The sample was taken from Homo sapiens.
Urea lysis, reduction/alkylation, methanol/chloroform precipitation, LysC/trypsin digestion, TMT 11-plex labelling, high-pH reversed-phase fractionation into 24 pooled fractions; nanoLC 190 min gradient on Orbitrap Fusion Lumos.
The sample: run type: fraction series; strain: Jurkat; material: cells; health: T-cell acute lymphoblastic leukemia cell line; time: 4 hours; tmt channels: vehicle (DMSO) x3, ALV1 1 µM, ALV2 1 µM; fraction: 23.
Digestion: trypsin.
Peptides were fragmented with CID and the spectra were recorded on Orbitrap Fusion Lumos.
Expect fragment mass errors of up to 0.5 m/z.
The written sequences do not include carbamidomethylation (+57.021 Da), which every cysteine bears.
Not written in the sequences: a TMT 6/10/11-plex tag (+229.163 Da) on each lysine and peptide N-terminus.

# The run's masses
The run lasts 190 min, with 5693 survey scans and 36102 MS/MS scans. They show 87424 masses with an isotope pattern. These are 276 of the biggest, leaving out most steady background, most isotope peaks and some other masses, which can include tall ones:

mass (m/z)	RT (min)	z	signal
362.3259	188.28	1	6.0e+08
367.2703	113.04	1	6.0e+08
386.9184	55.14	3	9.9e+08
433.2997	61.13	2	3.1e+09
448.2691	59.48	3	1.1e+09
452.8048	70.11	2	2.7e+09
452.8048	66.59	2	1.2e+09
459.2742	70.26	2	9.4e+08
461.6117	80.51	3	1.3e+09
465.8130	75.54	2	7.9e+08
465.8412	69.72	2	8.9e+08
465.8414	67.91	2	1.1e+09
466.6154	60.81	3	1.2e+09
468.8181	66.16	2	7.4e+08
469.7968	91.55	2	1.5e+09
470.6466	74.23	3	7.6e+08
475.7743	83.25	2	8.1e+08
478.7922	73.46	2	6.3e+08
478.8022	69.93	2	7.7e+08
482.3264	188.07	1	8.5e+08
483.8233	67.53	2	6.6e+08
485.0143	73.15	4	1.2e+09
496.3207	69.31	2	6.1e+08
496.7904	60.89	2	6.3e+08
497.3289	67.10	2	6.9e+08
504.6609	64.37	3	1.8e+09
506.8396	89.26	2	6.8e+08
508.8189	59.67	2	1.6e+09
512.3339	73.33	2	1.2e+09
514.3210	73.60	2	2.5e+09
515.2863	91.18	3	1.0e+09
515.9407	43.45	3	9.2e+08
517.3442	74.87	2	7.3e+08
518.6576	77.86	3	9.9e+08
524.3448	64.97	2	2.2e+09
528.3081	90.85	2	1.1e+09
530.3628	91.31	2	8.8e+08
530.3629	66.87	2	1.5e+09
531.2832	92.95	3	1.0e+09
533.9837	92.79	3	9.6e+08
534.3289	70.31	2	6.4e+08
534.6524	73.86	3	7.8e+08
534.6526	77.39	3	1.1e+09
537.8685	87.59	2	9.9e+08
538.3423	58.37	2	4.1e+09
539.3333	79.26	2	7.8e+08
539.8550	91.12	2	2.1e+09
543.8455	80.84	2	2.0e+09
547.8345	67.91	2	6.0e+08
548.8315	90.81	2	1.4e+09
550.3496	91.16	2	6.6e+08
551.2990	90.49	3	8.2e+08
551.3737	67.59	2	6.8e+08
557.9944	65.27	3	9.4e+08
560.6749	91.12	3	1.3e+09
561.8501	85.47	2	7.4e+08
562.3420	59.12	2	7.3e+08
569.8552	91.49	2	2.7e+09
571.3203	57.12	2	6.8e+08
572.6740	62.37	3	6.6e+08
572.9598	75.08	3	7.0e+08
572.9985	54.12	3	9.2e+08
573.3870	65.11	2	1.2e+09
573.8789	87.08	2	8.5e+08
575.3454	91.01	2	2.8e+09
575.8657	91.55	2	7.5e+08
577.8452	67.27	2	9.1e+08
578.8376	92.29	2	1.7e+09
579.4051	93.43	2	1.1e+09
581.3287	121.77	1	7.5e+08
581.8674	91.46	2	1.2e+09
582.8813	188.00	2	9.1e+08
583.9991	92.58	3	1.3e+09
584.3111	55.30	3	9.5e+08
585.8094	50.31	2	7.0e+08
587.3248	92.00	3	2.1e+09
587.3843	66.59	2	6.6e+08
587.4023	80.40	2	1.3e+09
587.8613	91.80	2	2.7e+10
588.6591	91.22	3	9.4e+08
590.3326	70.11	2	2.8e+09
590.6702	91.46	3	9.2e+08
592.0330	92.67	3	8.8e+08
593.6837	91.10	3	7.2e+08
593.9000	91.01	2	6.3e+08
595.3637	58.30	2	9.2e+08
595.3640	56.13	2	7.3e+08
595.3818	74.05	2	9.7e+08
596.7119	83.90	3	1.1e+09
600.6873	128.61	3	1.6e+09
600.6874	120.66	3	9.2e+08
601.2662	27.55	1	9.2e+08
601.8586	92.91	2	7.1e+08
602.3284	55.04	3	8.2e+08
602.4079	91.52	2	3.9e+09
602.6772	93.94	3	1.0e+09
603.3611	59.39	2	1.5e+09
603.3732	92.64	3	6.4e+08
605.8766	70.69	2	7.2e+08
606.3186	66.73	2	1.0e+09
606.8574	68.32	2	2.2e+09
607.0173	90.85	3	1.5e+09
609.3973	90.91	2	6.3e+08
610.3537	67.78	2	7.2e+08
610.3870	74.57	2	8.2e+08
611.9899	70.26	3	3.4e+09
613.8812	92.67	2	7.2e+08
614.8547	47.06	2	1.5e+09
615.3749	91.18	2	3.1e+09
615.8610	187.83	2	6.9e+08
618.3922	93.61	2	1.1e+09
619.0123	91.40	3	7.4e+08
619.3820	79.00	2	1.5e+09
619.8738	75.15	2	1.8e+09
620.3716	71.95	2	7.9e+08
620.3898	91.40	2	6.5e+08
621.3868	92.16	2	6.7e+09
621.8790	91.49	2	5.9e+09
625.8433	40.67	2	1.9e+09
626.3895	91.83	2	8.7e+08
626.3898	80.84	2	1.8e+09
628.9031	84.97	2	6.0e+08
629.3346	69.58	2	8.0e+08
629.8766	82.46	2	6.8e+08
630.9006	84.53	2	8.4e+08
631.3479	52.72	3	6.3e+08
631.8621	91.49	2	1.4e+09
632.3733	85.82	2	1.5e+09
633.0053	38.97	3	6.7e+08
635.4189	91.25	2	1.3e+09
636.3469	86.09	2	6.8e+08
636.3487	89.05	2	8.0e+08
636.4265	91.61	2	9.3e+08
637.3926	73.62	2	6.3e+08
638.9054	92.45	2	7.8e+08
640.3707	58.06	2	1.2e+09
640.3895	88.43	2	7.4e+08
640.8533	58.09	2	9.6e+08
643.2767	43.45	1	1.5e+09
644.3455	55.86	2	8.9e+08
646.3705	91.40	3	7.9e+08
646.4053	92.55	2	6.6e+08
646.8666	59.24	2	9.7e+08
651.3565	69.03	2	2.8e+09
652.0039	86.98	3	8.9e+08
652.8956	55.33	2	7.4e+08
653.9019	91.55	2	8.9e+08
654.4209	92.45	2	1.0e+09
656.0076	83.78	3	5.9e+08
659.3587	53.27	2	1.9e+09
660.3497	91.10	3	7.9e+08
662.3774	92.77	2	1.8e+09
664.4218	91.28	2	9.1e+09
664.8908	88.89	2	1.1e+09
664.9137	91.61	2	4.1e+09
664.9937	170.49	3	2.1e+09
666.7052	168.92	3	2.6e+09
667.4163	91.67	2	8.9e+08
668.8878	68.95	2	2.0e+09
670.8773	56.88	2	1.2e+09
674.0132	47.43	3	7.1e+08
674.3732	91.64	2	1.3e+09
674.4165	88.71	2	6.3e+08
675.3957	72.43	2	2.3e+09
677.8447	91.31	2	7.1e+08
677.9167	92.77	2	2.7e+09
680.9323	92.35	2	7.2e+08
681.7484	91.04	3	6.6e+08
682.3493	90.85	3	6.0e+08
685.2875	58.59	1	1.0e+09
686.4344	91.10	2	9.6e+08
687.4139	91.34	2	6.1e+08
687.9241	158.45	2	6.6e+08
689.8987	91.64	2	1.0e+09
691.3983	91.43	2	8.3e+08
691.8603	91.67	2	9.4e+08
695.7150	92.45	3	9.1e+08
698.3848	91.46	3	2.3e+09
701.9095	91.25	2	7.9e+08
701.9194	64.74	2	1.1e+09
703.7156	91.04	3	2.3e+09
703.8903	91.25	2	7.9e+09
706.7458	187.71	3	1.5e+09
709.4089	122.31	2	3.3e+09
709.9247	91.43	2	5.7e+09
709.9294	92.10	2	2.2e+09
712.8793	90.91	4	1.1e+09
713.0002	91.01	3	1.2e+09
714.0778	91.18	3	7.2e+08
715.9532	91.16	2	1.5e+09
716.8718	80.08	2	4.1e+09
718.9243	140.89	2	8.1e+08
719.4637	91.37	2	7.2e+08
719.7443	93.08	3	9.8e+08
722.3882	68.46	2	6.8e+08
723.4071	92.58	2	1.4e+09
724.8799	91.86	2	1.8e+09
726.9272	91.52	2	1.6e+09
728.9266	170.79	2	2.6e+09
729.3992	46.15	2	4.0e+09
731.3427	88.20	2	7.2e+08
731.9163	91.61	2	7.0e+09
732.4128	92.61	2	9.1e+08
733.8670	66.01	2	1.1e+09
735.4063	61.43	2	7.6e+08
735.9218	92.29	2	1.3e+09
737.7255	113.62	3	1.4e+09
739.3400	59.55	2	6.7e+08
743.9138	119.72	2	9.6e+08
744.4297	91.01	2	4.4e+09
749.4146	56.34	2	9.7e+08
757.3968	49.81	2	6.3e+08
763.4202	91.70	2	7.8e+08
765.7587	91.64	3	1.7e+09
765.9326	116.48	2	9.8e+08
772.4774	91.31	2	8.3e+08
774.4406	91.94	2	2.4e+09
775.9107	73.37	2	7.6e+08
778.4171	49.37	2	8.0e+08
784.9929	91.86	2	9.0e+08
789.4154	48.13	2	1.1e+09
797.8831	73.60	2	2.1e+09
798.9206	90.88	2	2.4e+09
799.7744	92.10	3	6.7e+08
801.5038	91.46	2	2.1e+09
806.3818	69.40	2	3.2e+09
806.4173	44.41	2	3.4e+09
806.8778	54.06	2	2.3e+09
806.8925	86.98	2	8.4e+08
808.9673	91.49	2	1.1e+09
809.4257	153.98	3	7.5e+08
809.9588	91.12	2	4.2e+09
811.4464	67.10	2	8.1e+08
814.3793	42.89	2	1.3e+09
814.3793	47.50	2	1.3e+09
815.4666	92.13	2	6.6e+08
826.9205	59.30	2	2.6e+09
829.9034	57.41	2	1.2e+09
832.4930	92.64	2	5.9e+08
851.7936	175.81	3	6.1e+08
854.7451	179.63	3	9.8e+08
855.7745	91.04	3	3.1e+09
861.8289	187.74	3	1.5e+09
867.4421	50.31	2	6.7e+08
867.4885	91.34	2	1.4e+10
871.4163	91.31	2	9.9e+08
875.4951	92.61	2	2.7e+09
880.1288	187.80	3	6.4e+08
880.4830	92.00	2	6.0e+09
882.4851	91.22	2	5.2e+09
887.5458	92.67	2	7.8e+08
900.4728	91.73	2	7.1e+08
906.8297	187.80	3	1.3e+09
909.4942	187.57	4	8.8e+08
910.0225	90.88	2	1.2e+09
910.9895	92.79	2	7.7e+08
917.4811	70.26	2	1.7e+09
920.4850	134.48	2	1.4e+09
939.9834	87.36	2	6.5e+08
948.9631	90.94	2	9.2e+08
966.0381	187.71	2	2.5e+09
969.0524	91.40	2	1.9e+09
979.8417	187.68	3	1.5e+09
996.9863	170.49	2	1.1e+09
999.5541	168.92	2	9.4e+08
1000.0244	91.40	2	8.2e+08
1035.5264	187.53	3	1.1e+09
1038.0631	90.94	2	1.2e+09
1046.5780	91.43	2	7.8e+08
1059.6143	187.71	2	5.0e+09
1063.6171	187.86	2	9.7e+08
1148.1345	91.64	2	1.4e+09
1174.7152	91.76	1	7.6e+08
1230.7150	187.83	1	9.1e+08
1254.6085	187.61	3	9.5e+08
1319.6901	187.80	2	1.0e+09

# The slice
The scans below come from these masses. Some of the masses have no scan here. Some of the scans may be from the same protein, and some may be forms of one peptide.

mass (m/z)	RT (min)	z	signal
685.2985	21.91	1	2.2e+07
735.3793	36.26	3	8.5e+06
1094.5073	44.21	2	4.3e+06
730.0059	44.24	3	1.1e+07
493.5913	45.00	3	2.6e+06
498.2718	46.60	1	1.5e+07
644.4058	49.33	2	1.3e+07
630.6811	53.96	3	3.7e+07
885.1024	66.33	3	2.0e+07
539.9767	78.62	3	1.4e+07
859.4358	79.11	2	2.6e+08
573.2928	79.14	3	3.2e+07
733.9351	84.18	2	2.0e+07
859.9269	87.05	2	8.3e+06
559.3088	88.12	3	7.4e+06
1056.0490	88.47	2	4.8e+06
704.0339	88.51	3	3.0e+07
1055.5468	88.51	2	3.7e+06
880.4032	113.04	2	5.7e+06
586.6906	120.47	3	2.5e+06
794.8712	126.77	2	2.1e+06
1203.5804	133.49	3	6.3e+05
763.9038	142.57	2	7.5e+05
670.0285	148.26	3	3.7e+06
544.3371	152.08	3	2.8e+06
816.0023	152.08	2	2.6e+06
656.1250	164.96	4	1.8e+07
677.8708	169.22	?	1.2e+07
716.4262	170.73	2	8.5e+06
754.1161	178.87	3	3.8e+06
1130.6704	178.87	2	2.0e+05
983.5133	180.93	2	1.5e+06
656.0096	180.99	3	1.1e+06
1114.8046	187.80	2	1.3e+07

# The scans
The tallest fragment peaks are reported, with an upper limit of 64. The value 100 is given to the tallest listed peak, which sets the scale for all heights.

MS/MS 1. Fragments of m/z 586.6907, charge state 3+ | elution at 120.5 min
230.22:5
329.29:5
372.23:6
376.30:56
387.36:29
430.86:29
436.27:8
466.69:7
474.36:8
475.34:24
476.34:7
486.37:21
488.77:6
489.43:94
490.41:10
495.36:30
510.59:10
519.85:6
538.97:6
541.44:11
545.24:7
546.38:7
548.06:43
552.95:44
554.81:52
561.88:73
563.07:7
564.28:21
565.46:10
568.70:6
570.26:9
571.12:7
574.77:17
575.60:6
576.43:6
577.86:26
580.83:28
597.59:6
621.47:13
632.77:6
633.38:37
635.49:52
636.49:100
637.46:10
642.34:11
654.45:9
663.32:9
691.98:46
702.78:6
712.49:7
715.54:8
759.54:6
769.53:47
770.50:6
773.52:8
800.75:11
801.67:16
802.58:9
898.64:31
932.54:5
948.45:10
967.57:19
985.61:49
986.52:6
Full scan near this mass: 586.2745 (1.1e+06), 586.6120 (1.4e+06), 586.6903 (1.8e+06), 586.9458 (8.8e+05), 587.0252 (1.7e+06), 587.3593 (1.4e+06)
Ions assigned: y3 636.49, y2 489.43, b8++ 561.88, y1 376.30, b9++ 635.49, b7 985.61, b5 769.53, b10++ 691.98, y7++ 552.95, b6 898.64, y6++ 495.36, y4++ 387.36, y5++ 430.86, p-H2O+++ 580.83, y6-H2O++ 486.37, b7-H2O 967.57, b3 541.44, y3 isotope 637.46, y2 isotope 490.41, b4 654.45, y10++ 715.54, y4 773.52, b5 isotope 770.50, b7 isotope 986.52, b1 329.29
First choice: VVIIDESHFLK
ID confidence: 99%

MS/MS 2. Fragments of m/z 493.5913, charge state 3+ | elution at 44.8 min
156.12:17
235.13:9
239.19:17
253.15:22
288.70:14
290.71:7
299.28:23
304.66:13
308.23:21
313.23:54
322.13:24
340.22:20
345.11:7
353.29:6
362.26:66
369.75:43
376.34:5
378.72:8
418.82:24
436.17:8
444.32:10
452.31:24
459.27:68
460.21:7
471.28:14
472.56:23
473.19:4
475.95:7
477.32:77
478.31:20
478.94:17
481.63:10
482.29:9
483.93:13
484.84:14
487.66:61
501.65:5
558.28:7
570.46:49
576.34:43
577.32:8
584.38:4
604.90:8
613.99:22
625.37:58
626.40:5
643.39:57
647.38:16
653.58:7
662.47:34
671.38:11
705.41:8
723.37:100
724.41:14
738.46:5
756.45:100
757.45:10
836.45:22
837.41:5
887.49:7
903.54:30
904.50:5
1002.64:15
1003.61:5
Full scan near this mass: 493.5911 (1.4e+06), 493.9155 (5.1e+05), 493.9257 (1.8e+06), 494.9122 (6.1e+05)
Ions assigned: y6 723.37, b5 756.45, y4 477.32, b2 459.27, y6++ 362.26, p-H2O+++ 487.66, b4-H2O 625.37, b4 643.39, b8++ 570.46, b5-H2O++ 369.75, y5 576.34, b10++ 662.47, b6 903.54, y3-H2O or b4++ 322.13, b6++ 452.31, y7++ 418.82, b9++ 613.99, y2 253.15, y7 836.45, y4 isotope 478.31, y3 340.22, y4++ 239.19, y1 156.12, b7 1002.64, y5++ 288.70, y6 isotope 724.41, b5 isotope 757.45, y2-H2O 235.13, b9-H2O++ 604.90, b5++ 378.72, y5 isotope 577.32, y6-H2O 705.41, y5-H2O 558.28, b10-H2O++ 653.58, b2 isotope 460.21, b1 345.11, y6-H2O++ 353.29, b7 isotope 1003.61, b6 isotope 904.50, b5-H2O 738.46, y7 isotope 837.41
First choice: DNPSIFVHSPH
ID confidence: 99%

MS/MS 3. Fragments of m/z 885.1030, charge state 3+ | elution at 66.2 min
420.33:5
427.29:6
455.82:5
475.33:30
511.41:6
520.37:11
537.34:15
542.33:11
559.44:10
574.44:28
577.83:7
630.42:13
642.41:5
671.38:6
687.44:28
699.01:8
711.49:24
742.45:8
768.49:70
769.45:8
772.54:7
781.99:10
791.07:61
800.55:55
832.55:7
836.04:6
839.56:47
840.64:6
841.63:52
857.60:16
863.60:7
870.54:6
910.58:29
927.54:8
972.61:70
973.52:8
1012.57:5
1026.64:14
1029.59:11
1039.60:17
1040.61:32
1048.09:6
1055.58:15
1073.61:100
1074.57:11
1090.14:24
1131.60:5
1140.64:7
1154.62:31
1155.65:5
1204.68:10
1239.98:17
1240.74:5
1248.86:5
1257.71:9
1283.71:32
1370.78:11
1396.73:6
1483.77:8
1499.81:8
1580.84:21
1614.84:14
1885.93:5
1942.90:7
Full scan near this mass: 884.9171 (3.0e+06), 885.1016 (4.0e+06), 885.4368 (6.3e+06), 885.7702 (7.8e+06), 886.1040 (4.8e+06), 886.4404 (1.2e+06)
Ions assigned: b9 1073.61, b8 972.61, y7 768.49, y15++ 791.07, b6 800.55, y16++ 841.63, y8 839.56, y12 1283.71, b19++ 1040.61, y11 1154.62, y4 475.33, y9 910.58, y5 574.44, b5 687.44, b20++ 1090.14, y6 711.49, y15 1580.84, y10 1039.60, b23++ 1239.98, b7 857.60, b9++ 537.34, b9-H2O 1055.58, b14 1614.84, b4 630.42, b9 isotope 1074.57, b12 1370.78, y10++ 520.37, b3-NH3 542.33, b3 559.44, y15-H2O++ 781.99, b22++ 1204.68, b11 1257.71, y18++ 927.54, b13 1499.81, y13++ 699.01, y14++ or y22+++ 742.45, y14 1483.77, y7 isotope 769.45, b8 isotope 973.52, b21++ 1140.64, b15-H2O++ 863.60, a6 772.54, y16-H2O++ 832.55, y11++ 577.83, b18 1942.90, y13 1396.73, y21++ 1048.09, y8 isotope 840.64, y8++ 420.33, b21-H2O++ 1131.60, y20++ 1012.57, y12++ 642.41, y9++ 455.82, y11 isotope 1155.65, b17 1885.93
First choice: AEEAGIGDTPSLEDEAAGHVTQAR
ID confidence: 99%

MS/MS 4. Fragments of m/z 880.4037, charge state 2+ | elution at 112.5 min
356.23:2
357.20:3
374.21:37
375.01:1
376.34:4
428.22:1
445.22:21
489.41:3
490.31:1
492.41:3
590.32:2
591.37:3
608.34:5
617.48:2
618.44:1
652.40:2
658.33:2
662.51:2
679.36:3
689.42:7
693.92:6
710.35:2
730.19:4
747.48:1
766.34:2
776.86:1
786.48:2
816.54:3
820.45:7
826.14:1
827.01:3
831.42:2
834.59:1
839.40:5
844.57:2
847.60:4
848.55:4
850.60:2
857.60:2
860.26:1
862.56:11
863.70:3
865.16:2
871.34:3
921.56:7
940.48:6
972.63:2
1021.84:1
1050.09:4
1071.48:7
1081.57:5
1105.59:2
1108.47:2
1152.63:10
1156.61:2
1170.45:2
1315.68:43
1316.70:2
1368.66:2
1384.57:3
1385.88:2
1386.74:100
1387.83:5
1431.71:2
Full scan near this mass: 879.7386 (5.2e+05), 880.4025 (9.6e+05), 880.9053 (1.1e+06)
Ions assigned: b10 1386.74, b9 1315.68, y4 374.21, y5 445.22, b8 1152.63, b4 689.42, y10 1071.48, b5 820.45, b6 921.56, y9 940.48, b7 1081.57, b10 isotope 1387.83, y8 839.40, y6 608.34, a2 376.34, y6-NH3 591.37, y7 679.36, y4-NH3 357.20, b9 isotope 1316.70, y11 1170.45
First choice: SSWVMTCAYAPSGN
ID confidence: 99%

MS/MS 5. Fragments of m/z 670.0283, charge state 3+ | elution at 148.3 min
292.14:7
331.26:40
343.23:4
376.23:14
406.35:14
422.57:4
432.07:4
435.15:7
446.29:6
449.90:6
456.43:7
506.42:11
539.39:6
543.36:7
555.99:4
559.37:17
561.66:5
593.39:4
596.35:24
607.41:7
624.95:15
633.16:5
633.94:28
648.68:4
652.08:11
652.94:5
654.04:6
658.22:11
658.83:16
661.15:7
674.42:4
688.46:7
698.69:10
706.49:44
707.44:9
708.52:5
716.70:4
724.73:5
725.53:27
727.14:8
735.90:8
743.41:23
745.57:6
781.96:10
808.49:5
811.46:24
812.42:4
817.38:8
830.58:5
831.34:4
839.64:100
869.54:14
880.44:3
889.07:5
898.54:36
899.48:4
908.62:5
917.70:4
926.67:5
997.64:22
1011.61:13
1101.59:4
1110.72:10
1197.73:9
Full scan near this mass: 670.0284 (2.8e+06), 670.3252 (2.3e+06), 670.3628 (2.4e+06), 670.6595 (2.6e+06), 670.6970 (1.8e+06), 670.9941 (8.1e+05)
Ions assigned: b12++ 839.64, b4 706.49, y3 331.26, y8 898.54, b10++ 725.53, y7 811.46, b6 997.64, y5 559.37, b9-H2O++ 658.83, b5 869.54, y7++ 406.35, y9 1011.61, b2 or y9++ 506.42, y11++ 652.08, b11++ 781.96, b7 1110.72, b4 isotope 707.44, b8 1197.73, b3 607.41, b4-H2O 688.46, y8++ 449.90, y4 446.29, b13++ 889.07, y6 674.42, b14++ 917.70, y8 isotope 899.48, y7 isotope 812.42, b1 343.23
First choice: IYTVYQLSHDIDVGR
ID confidence: 99%

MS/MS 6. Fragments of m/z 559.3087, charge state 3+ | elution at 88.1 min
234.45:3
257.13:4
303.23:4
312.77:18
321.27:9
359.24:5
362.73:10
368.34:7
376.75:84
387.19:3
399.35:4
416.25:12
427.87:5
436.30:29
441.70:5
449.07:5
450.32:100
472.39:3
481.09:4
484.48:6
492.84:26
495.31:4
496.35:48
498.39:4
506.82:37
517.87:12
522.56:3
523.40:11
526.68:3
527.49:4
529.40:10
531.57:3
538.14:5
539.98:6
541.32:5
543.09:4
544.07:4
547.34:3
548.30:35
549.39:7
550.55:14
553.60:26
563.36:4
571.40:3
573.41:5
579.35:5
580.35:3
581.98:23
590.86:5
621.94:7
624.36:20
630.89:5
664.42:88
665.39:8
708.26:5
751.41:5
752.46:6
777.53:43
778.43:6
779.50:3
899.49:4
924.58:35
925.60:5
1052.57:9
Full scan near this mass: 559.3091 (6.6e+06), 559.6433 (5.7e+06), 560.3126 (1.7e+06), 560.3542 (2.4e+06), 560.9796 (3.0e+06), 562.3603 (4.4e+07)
Ions assigned: b5++ 450.32, y5 664.42, b4++ 376.75, b2 496.35, y6 777.53, b6++ 506.82, y7 924.58, b7-H2O++ 548.30, p-H2O+++ 553.60, y9-H2O++ 581.98, b3 624.36, b3++ 312.77, y8-H2O++ 517.87, y3 416.25, y8 1052.57, y5 isotope 665.39, b4 752.46, y6 isotope 778.43, y9++ 590.86, y7 isotope 925.60, b10++ 751.41, b1 359.24, b8++ 630.89, y2 303.23, b5 899.49, y4 563.36
First choice: EHQQFITFLQR
ID confidence: 99%

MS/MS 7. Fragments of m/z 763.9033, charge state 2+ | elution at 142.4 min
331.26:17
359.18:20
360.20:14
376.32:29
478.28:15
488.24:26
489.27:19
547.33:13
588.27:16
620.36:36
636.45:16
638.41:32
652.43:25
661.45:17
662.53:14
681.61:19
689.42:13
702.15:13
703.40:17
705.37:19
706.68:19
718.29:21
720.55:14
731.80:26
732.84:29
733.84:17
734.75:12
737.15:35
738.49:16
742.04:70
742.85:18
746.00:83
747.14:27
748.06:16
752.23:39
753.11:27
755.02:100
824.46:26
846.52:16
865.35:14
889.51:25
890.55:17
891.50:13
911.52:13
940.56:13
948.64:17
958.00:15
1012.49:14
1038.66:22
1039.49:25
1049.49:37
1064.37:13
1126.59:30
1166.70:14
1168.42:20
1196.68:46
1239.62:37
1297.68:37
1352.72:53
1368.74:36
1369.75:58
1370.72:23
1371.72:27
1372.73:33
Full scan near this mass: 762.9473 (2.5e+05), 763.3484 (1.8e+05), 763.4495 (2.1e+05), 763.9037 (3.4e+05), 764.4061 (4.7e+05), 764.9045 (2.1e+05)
Ions assigned: p-H2O++ 755.02, b9 1352.72, y9 1196.68, b8 1239.62, y8 1049.49, b3-H2O 620.36, b3 638.41, b7 1126.59, b4 824.46, y7 889.51, b1 331.26, y6 703.40, y7 isotope 890.55, b2 478.28, b6 1012.49, b5 911.52
First choice: TFCWSTNLIR
ID confidence: 99%

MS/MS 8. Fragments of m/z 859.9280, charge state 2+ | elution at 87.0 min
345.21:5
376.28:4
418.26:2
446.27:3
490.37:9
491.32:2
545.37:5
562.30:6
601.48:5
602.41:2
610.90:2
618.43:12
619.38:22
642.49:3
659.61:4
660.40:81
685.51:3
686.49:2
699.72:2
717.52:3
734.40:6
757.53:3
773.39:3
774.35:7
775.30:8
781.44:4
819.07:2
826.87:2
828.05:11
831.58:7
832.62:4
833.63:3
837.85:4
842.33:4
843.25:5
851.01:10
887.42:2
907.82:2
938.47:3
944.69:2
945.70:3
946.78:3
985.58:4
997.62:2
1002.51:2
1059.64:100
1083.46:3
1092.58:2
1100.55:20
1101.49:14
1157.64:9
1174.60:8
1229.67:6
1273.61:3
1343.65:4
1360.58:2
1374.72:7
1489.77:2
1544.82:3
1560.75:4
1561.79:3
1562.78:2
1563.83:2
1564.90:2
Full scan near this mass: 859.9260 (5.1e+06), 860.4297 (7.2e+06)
Ions assigned: y9 1059.64, b4 660.40, y5 619.38, b8 1100.55, b8 isotope 1101.49, p-H2O++ 851.01, y4 490.37, y10-NH3 1157.64, y10 1174.60, y12 1374.72, y6 734.40, b9 1229.67, b3 545.37, b1 345.21, b7 985.58, b10-NH3 1343.65, y11 1273.61, b4-H2O 642.49, b2 446.27, b5 757.53, b12 1544.82, b10 1360.58, y4 isotope 491.32, a2 418.26
First choice: DTVDPVQ[Deamidated]DEMLAR
ID confidence: 98%

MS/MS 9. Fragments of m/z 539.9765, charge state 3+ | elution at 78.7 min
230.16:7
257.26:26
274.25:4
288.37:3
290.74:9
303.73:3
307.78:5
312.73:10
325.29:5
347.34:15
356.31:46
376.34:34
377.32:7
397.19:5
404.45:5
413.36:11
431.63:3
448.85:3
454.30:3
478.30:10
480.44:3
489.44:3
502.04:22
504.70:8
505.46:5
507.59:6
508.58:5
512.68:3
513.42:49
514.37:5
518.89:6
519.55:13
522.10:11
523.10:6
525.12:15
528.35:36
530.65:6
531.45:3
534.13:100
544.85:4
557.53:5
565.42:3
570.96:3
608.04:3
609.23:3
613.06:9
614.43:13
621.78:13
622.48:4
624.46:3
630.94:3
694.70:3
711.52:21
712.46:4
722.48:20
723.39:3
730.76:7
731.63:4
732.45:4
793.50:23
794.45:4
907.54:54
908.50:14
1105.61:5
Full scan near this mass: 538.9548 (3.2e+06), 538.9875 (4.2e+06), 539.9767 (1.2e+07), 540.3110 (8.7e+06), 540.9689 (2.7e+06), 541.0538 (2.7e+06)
Ions assigned: p-H2O+++ 534.13, b6 907.54, y2 513.42, y4++ 356.31, y1 376.34, y2++ 257.26, b5 793.50, y4 711.52, b4 722.48, b6 isotope 908.50, b9++ or y9++ 621.78, y3 614.43, y5++ 413.36, b2 478.30, b9-H2O++ or y9-NH3++ 613.06, y2 isotope 514.37, b8 1105.61, y3++ 307.78, b5 isotope 794.45, y4 isotope 712.46, y6++ 448.85, b4 isotope 723.39, y8++ 570.96, b6++ 454.30
First choice: FTPFANPTHK
ID confidence: 99%

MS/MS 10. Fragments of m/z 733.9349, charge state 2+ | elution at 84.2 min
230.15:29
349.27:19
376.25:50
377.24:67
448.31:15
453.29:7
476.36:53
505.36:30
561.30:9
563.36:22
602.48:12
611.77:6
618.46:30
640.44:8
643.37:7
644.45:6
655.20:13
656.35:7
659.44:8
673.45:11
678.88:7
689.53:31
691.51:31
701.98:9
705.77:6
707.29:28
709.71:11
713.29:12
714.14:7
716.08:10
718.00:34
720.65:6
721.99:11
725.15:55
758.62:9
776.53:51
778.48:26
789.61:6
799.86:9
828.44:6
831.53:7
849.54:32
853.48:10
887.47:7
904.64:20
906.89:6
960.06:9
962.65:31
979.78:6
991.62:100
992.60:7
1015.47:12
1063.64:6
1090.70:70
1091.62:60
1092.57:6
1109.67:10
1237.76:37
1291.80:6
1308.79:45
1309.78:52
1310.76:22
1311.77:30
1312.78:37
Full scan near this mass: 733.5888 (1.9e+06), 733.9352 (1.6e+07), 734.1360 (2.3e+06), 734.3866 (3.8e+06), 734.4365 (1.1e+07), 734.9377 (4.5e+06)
Ions assigned: y7 991.62, y8 1090.70, b1 377.24, p-H2O++ 725.15, b2 476.36, y5 776.53, y1 376.25, b6 849.54, b4 691.51, b7 962.65, y4 689.53, y3 618.46, y2 505.36, b5 778.48, b3 563.36, y6 904.64, a1 349.27, a2 448.31, b4-H2O 673.45, y6-NH3 887.47, y7 isotope 992.60, b6-H2O 831.53, a8 1063.64
First choice: FVSQSALEK
ID confidence: 99%

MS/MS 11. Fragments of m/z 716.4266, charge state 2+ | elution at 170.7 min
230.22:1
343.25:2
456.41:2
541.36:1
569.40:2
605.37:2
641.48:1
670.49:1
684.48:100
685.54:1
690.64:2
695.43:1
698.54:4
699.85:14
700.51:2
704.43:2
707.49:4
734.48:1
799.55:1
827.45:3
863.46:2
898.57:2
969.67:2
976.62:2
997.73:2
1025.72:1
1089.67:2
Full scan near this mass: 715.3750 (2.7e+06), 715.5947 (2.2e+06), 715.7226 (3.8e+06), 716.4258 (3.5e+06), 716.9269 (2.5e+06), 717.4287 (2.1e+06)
Ions assigned: b4 698.54, p-H2O++ 707.49, b5 827.45, y9 1089.67, b2 456.41, b1 343.25, b6 898.57
First choice: LLLEEAVM[Oxidation]LR
ID confidence: 90%

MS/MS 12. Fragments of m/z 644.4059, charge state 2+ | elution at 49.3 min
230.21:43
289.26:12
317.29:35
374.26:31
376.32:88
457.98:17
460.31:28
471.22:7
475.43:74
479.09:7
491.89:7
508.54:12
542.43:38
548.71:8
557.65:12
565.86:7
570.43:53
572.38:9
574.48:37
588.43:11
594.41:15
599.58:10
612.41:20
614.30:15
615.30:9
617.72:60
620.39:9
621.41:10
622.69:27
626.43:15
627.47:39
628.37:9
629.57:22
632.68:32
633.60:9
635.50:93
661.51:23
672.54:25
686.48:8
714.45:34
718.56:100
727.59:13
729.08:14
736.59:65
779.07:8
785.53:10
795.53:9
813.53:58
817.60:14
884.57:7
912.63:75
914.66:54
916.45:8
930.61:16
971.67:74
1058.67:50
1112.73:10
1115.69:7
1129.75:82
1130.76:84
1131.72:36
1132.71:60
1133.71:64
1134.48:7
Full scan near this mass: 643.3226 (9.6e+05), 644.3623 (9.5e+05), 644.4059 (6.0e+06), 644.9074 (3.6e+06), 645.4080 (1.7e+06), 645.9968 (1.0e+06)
Ions assigned: y5 718.56, p-H2O++ 635.50, y1 376.32, b8 912.63, y2 475.43, y8 971.67, b7 813.53, y7 914.66, b4 570.43, b5 627.47, y3 574.48, b1 317.29, b6 714.45, b2 374.26, y4 661.51, y7++ 457.98, y6 817.60, a1 289.26, a7 785.53, b5 isotope 628.37, b7-H2O 795.53, a6 686.48, a8 884.57, b3 471.22
First choice: SGPVGSVVK
ID confidence: 99%

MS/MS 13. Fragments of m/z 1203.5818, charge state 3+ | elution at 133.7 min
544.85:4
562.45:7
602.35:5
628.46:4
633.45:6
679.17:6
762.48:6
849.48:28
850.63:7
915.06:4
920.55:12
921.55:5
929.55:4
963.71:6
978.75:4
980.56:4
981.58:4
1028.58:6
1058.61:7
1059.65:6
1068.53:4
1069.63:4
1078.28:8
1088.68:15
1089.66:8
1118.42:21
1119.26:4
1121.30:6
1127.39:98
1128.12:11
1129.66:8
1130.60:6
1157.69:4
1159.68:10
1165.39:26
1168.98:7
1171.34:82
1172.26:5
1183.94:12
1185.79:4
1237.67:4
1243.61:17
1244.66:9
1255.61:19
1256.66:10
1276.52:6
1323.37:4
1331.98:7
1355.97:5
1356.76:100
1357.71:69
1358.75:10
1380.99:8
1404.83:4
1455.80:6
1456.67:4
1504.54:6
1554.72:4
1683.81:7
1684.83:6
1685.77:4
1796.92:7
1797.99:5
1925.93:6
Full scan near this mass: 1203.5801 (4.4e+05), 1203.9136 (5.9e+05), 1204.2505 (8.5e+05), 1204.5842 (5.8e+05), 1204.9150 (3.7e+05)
Ions assigned: b11 1356.76, y19++ 1127.39, p-H3PO4+++ 1171.34, b11 isotope 1357.71, y6 849.48, y19-H2O++ or y19-NH3++ 1118.42, y10 1255.61, b10 1243.61, y9 1088.68, y7 920.55, y20++ 1183.94, y10 isotope 1256.66, b10 isotope 1244.66, b9 1129.66, y9 isotope 1089.66, y3 562.45, b14 1683.81, b8 1058.61, b15 1796.92, y6 isotope 850.63, y5 762.48, y26++ 1504.54, y16++ 963.71, b19++ 1121.30, y4 633.45, b9 isotope 1130.60, y16 1925.93, b15 isotope 1797.99, b4 602.35, y7 isotope 921.55, b7 929.55, y9++ 544.85, y10-H3PO4 1157.69, y10-H2O 1237.67, y10++ 628.46, b13 1554.72
First choice: VEGSPTEEANLPTELQDNSLS[Phospho]PAASEAGEK
ID confidence: 98%

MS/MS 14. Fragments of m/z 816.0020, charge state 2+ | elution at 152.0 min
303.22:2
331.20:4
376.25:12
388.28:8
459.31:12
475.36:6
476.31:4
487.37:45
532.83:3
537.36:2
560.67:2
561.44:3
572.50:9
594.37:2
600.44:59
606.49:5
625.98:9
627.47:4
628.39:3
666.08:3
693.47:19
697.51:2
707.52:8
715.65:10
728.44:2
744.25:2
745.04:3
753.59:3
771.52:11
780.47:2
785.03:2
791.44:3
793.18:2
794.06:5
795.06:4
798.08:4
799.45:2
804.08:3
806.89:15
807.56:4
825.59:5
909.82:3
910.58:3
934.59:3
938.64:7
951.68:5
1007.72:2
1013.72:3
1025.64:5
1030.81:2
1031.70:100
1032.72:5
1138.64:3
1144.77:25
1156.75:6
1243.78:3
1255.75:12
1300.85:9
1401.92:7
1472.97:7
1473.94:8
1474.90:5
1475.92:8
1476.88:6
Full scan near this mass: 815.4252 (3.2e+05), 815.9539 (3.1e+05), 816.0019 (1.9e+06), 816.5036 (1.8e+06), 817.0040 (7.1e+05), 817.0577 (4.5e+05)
Ions assigned: y7 1031.70, b4 600.44, b3 487.37, y8 1144.77, y4 693.47, p-H2O++ 806.89, b10 1255.75, y1 376.25, a3 459.31, a4 572.50, y10 1300.85, b2 388.28, b7 938.64, b9 1156.75, y2 475.36, y7 isotope 1032.72, y3 606.49, b8 1025.64, b6 825.59, b1 331.20, b9-H2O 1138.64, y9 1243.78, y6 934.59, y7-H2O 1013.72, b8-H2O 1007.72, b5 697.51, a1 303.22
First choice: TGVLPQLSMVK
ID confidence: 99%

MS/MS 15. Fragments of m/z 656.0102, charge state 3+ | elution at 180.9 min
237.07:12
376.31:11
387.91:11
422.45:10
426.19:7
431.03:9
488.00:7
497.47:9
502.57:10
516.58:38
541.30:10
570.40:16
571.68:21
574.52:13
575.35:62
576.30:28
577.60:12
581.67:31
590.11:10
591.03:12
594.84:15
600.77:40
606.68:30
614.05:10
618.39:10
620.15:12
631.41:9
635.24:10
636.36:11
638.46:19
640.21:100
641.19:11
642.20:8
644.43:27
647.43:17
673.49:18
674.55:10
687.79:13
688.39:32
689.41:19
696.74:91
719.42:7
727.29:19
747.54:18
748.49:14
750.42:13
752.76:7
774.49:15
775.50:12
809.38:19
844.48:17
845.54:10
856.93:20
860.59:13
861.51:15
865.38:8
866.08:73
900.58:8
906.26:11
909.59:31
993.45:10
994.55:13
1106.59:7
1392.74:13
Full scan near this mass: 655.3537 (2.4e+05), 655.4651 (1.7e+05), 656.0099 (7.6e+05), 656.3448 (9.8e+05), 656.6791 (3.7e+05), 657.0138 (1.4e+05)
Ions assigned: b11++ 640.21, b12++ 696.74, y5 575.35, y6 688.39, b10-H2O++ 581.67, y5 isotope 576.30, y6 isotope 689.41, b5 673.49, y8 844.48, b7 861.51, b6 774.49, y13 1392.74, y2 237.07, y8 isotope 845.54, b5 isotope 674.55, b15++ 865.38
First choice: TSGVVTSCTGVLPQLSM
ID confidence: 90%

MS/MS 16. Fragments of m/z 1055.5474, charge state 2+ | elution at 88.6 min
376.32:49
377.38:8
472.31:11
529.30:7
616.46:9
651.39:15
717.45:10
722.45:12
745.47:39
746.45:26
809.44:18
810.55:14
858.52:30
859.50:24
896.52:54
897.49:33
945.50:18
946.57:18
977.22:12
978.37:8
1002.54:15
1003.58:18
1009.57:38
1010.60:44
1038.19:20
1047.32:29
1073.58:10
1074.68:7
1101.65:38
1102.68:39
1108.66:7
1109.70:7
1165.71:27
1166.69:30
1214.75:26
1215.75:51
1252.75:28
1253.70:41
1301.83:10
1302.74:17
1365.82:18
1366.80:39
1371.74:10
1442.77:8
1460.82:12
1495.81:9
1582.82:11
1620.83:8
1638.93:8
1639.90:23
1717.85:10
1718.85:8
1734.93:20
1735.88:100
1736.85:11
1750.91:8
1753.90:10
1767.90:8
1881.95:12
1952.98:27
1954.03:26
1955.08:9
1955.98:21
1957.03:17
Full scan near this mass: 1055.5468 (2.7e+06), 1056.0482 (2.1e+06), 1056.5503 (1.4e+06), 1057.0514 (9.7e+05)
Ions assigned: y6 896.52, y1 376.32, b5 745.47, y7 1009.57, b9 1101.65, y6 isotope 897.49, b6 858.52, y10 1252.75, y9 1165.71, b10 1214.75, b15 1734.93, b7 945.50, y11 1365.82, y5 809.44, y3 651.39, b8 1002.54, y4 722.45, b2 472.31, b15-NH3 1717.85, a5 717.45, b12-NH3 1371.74, b11 1301.83, b4 616.46, b13-NH3 1442.77, y1 isotope 377.38, y14 1638.93, y14-H2O 1620.83, b15-NH3 isotope 1718.85, b3 529.30, y8 1108.66
First choice: NQGSELSGVISSACDK
ID confidence: 99%

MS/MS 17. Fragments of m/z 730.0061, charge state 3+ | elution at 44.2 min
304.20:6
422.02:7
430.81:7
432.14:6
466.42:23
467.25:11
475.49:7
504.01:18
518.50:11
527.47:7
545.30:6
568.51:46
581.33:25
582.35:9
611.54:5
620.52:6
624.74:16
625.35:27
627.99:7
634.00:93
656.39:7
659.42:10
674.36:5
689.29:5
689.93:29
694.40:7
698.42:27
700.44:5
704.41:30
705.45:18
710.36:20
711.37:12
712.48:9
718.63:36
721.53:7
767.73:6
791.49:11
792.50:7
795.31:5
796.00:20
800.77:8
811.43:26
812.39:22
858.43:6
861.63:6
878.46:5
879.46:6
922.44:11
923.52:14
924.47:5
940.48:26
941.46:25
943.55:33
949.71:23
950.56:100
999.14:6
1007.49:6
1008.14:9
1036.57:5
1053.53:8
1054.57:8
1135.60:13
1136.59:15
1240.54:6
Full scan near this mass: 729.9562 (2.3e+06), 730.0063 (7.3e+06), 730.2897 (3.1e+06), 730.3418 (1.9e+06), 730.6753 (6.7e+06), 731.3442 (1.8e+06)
Ions assigned: b9++ 568.51, b4 704.41, y7 940.48, y6 811.43, y4 581.33, y5 710.36, b8++ 504.01, b10++ 624.74, y7-NH3 923.52, b9 1135.60, y5 isotope 711.37, y8-H2O++ or b2 518.50, y7-H2O 922.44, y3 467.25, b5 791.49, y4 isotope 582.35, y8 1053.53, y8++ 527.47, y2 304.20, b16++ 1007.49, y10++ 620.52, b11++ 689.29, b6 878.46, y7-NH3 isotope 924.47, y8-NH3 1036.57
First choice: CQSVSSAGELETENYER
ID confidence: 99%

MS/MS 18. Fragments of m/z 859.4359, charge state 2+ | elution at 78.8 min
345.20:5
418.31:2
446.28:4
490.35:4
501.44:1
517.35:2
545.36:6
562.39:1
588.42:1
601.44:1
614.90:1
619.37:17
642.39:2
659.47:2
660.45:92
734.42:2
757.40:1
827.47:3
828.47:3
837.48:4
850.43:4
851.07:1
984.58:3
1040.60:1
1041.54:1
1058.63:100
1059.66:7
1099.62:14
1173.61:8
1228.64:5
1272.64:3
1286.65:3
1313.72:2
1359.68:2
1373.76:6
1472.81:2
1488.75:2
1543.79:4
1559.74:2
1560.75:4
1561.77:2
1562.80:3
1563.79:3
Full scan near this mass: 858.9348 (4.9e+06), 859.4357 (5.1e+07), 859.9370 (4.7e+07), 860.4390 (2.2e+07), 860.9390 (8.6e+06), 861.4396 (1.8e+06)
Against scan 8, the neutral mass is about 0.98 Da lighter. The peaks in common include that scan's b1, b2, b3, b4, b5, y4, y5 and y6.
Ions assigned: y9 1058.63, b4 660.45, y5 619.37, b8 1099.62, y10 1173.61, y9 isotope 1059.66, y12 1373.76, b3 545.36, b9 1228.64, b1 345.20, y4 490.35, b2 446.28, b12 1543.79, p-H2O++ 850.43, b7 984.58, y11 1272.64, b4-H2O 642.39, b10 1359.68, a3 517.35, y6 734.42, b11 1472.81, a2 418.31, y9-NH3 1041.54, b5 757.40, y9-H2O 1040.60
First choice: DTVDPVQDEMLAR
ID confidence: 99%

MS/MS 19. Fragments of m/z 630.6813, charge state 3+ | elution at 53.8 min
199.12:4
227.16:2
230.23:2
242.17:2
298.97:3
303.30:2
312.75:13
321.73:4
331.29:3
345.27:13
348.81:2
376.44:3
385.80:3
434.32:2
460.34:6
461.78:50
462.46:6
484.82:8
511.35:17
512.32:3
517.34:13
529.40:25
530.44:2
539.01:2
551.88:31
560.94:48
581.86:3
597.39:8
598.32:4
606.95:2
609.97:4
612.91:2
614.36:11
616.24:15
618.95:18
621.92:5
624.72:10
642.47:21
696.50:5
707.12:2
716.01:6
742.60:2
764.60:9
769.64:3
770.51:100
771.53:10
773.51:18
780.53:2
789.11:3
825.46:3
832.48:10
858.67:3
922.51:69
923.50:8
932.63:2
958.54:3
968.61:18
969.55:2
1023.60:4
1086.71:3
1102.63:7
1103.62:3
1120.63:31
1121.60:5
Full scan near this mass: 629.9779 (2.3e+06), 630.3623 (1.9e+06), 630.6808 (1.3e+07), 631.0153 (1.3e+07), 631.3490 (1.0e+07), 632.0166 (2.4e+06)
Ions assigned: b5 770.51, y8 922.51, y8++ 461.78, y10++ 560.94, y10 1120.63, y10-H2O++ 551.88, b3 529.40, b4 642.47, b12++ 773.51, b7 968.61, b3-H2O 511.35, y3 345.27, a4 614.36, b5 isotope 771.53, b12-H2O++ 764.60, y5 597.39, b7++ 484.82, y8 isotope 923.50, y10-H2O 1102.63, y4 460.34, b11++ 716.01, y10 isotope 1121.60, y6 696.50, y5 isotope 598.32, y9 1023.60, b14++ 858.67, b1 331.29, y7 825.46, y14++ 780.53, b3 isotope 530.44, b7 isotope 969.55, a1 303.30
First choice: TPTLQPTPEVHN[Deamidated]GLR
ID confidence: 99%

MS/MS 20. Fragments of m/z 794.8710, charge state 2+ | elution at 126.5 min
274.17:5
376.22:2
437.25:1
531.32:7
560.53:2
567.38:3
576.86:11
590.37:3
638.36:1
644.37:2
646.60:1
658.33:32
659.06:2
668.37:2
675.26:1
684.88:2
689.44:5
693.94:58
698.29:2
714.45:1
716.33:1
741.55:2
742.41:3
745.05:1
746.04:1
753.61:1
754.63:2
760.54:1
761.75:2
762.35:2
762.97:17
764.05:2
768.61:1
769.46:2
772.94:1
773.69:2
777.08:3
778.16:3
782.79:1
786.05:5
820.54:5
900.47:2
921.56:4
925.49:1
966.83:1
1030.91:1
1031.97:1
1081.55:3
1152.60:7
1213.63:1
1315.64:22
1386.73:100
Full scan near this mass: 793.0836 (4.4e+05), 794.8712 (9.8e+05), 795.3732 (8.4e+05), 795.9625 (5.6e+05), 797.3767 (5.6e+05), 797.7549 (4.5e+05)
Against scan 4, this peptide measures about 171.07 Da lighter. Recurring here: scan 4's b4, b5, b6, b7, b8, b9 and b10. Moved by the same mass: that scan's y5 to 274.17 (y3 here), y6 to 437.25 (y4 here), y8 to 668.37 (y6 here), y9 to 769.46 (y7 here), y10 to 900.47 (y8 here).
Ions assigned: b10 1386.73, b9 1315.64, b8 1152.60, b5 820.54, b4 689.44, p-H2O++ 786.05, y3 274.17, b6 921.56, b7 1081.55, b3 590.37, y8 900.47, y6 668.37, y7 769.46, y4 437.25
First choice: SSWVMTCAYAPS
ID confidence: 99%

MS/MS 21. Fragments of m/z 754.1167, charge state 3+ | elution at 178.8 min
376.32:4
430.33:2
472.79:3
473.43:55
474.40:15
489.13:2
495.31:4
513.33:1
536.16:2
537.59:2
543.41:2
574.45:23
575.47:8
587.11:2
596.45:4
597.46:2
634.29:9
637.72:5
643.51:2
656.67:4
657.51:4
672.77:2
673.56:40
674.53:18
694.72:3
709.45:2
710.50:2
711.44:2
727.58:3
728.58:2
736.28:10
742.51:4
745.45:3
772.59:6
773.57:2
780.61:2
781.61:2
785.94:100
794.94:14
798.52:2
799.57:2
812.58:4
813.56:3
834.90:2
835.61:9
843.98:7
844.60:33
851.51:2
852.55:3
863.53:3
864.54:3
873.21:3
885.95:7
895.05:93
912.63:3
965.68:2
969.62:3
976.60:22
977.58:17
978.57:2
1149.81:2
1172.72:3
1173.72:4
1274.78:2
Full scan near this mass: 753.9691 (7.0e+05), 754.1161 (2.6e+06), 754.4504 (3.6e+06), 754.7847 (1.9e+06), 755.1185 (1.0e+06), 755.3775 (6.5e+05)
Ions assigned: y2 473.43, y4 673.56, y3 574.45, b7 976.60, y4 isotope 674.53, b7 isotope 977.58, y2 isotope 474.40, b14++ 794.94, b13-H2O++ 736.28, y11-H2O++ or y11-NH3++ 634.29, y3 isotope 575.47, y5 772.59, y1 376.32, b6 863.53, b9 1172.72, y8-H2O 969.62, y7-H2O 912.63, b9++ 587.11, y5 isotope 773.57, b2 430.33
First choice: LSQSFALPVTGGTVVTPK
ID confidence: 99%

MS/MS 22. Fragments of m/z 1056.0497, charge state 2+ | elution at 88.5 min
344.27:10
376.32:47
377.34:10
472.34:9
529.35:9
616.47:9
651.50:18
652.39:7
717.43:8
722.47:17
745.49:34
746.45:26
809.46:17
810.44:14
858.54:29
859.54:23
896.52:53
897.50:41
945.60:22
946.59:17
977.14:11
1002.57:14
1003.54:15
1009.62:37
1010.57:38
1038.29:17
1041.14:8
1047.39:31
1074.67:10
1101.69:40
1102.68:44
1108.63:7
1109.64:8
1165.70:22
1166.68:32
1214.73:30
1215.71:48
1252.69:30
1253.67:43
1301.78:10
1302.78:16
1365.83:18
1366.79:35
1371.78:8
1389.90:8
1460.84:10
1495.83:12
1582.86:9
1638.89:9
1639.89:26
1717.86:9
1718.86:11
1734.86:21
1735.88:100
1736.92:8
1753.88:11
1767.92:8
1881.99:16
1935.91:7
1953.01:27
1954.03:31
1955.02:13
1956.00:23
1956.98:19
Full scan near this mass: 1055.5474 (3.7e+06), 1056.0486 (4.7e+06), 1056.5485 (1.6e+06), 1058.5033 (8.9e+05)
Ions assigned: y6 896.52, y1 376.32, b9 1101.69, y7 1009.62, b5 745.49, b10 1214.73, y10 1252.69, b6 858.54, y9 1165.70, b7 945.60, b15 1734.86, y11 1365.83, y3 651.50, y5 809.46, b7 isotope 946.59, y4 722.47, b8 1002.57, b15-NH3 isotope 1718.86, y1 isotope 377.34, b1 344.27, b11 1301.78, b4 616.47, b2 472.34, y14 1638.89, b15-NH3 1717.86, b3 529.35, b12-NH3 1371.78, a5 717.43, y3 isotope 652.39, y8 1108.63
First choice: NQGSELSGVISSACDK with an M+1 precursor
ID confidence: 99%

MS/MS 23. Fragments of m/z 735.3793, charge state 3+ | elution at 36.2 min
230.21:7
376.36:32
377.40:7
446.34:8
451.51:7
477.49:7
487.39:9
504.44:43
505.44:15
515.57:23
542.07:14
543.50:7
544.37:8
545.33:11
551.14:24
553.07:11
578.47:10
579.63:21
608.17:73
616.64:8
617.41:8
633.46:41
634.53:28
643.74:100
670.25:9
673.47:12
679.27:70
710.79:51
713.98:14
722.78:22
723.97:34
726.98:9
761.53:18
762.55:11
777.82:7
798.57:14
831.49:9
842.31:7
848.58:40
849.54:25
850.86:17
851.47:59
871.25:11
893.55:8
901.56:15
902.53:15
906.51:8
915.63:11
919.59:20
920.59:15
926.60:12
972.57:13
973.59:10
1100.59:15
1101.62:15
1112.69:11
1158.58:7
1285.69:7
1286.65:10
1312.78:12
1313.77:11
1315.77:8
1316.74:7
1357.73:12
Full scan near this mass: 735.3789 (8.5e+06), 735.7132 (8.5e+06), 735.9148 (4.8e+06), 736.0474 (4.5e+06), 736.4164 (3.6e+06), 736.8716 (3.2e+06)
Ions assigned: b13++ 643.74, b12++ 608.17, b14++ 679.27, y2 504.44, y3 633.46, y5 848.58, y1 376.36, y5 isotope 849.54, b10++ 551.14, b9++ 515.57, b15++ 722.78, b11++ or y10-H2O++ 579.63, y6 919.59, y4 761.53, b17++ 850.86, b7 901.56, y6 isotope 920.59, b10 1100.59, y2 isotope 505.44, b10-H2O++ 542.07, b8 972.57, y9++ 553.07, y4 isotope 762.55, y2-NH3 487.39, y16++ or y5-NH3 831.49, b13 1285.69, b3 543.50, y10-NH3 1158.58, y1 isotope 377.40
First choice: LAEGDGEAGAGGAASQEQK
ID confidence: 99%

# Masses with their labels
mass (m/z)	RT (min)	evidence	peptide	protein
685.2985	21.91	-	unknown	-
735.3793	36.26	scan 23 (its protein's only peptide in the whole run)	LAEGDGEAGAGGAASQEQK	RREB1 (rests on one peptide)
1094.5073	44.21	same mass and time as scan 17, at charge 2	CQSVSSAGELETENYER	TGS1
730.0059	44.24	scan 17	CQSVSSAGELETENYER	TGS1
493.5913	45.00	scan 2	DNPSIFVHSPH	LRBA
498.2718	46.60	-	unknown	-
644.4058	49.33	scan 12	SGPVGSVVK	ERBIN
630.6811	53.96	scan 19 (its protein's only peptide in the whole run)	TPTLQPTPEVHN[Deamidated]GLR	ZC3H11A (or a close relative) (rests on one peptide)
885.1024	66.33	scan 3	AEEAGIGDTPSLEDEAAGHVTQAR	MAPT (or a close relative)
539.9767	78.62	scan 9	FTPFANPTHK	SMARCAL1
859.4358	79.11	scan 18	DTVDPVQDEMLAR	MCM2
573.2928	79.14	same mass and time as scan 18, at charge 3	DTVDPVQDEMLAR	MCM2
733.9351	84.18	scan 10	FVSQSALEK	EPRS1
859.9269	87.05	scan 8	DTVDPVQ[Deamidated]DEMLAR	MCM2
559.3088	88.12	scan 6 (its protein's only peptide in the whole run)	EHQQFITFLQR	GPAM (rests on one peptide)
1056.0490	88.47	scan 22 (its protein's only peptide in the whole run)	NQGSELSGVISSACDK with an M+1 precursor	BUB1 (rests on one peptide)
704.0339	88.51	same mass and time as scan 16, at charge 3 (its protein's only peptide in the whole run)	NQGSELSGVISSACDK	BUB1 (rests on one peptide)
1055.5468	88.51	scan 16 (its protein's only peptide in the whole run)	NQGSELSGVISSACDK	BUB1 (rests on one peptide)
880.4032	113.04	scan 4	SSWVMTCAYAPSGN	GNB1 (or a close relative)
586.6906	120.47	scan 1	VVIIDESHFLK	SMARCAL1
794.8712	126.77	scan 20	SSWVMTCAYAPS	GNB1 (or a close relative)
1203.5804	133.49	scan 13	VEGSPTEEANLPTELQDNSLS[Phospho]PAASEAGEK	LRBA
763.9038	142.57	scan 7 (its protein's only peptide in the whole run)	TFCWSTNLIR	ZNF805 (rests on one peptide)
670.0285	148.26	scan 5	IYTVYQLSHDIDVGR	THADA
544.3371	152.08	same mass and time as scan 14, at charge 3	TGVLPQLSMVK	MCM2
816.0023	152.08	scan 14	TGVLPQLSMVK	MCM2
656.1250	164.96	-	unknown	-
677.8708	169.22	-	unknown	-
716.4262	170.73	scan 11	LLLEEAVM[Oxidation]LR	SMARCAL1
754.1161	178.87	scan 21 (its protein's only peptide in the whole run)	LSQSFALPVTGGTVVTPK	RUNDC1 (rests on one peptide)
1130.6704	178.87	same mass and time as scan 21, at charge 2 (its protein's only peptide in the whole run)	LSQSFALPVTGGTVVTPK	RUNDC1 (rests on one peptide)
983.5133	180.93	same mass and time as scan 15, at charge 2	TSGVVTSCTGVLPQLSM	MCM2
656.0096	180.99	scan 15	TSGVVTSCTGVLPQLSM	MCM2
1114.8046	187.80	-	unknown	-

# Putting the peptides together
- Scans 1, 9 and 11: 3 peptides of SWI/SNF-related matrix-associated actin-dependent regulator of chromatin subfamily A-like protein 1 (SMARCAL1, Q9NZC9). These scans cover residues 156-165, 545-555 and 635-644 of its 954 residues.
- Scans 2 and 13: 2 peptides of Lipopolysaccharide-responsive and beige-like anchor protein (LRBA, P50851). These scans cover residues 438-448 and 1115-1144 of its 2863 residues.
- Scans 4 and 20: 2 peptides of Guanine nucleotide-binding protein G(I)/G(S)/G(T) subunit beta-1 (GNB1, P62873). These scans cover residues 97-110 of its 340 residues. Each could also come from a close relative.
- Scans 8, 14, 15 and 18: 3 peptides of DNA replication licensing factor MCM2 (MCM2, P49736). These scans cover residues 308-326 and 665-677 of its 904 residues.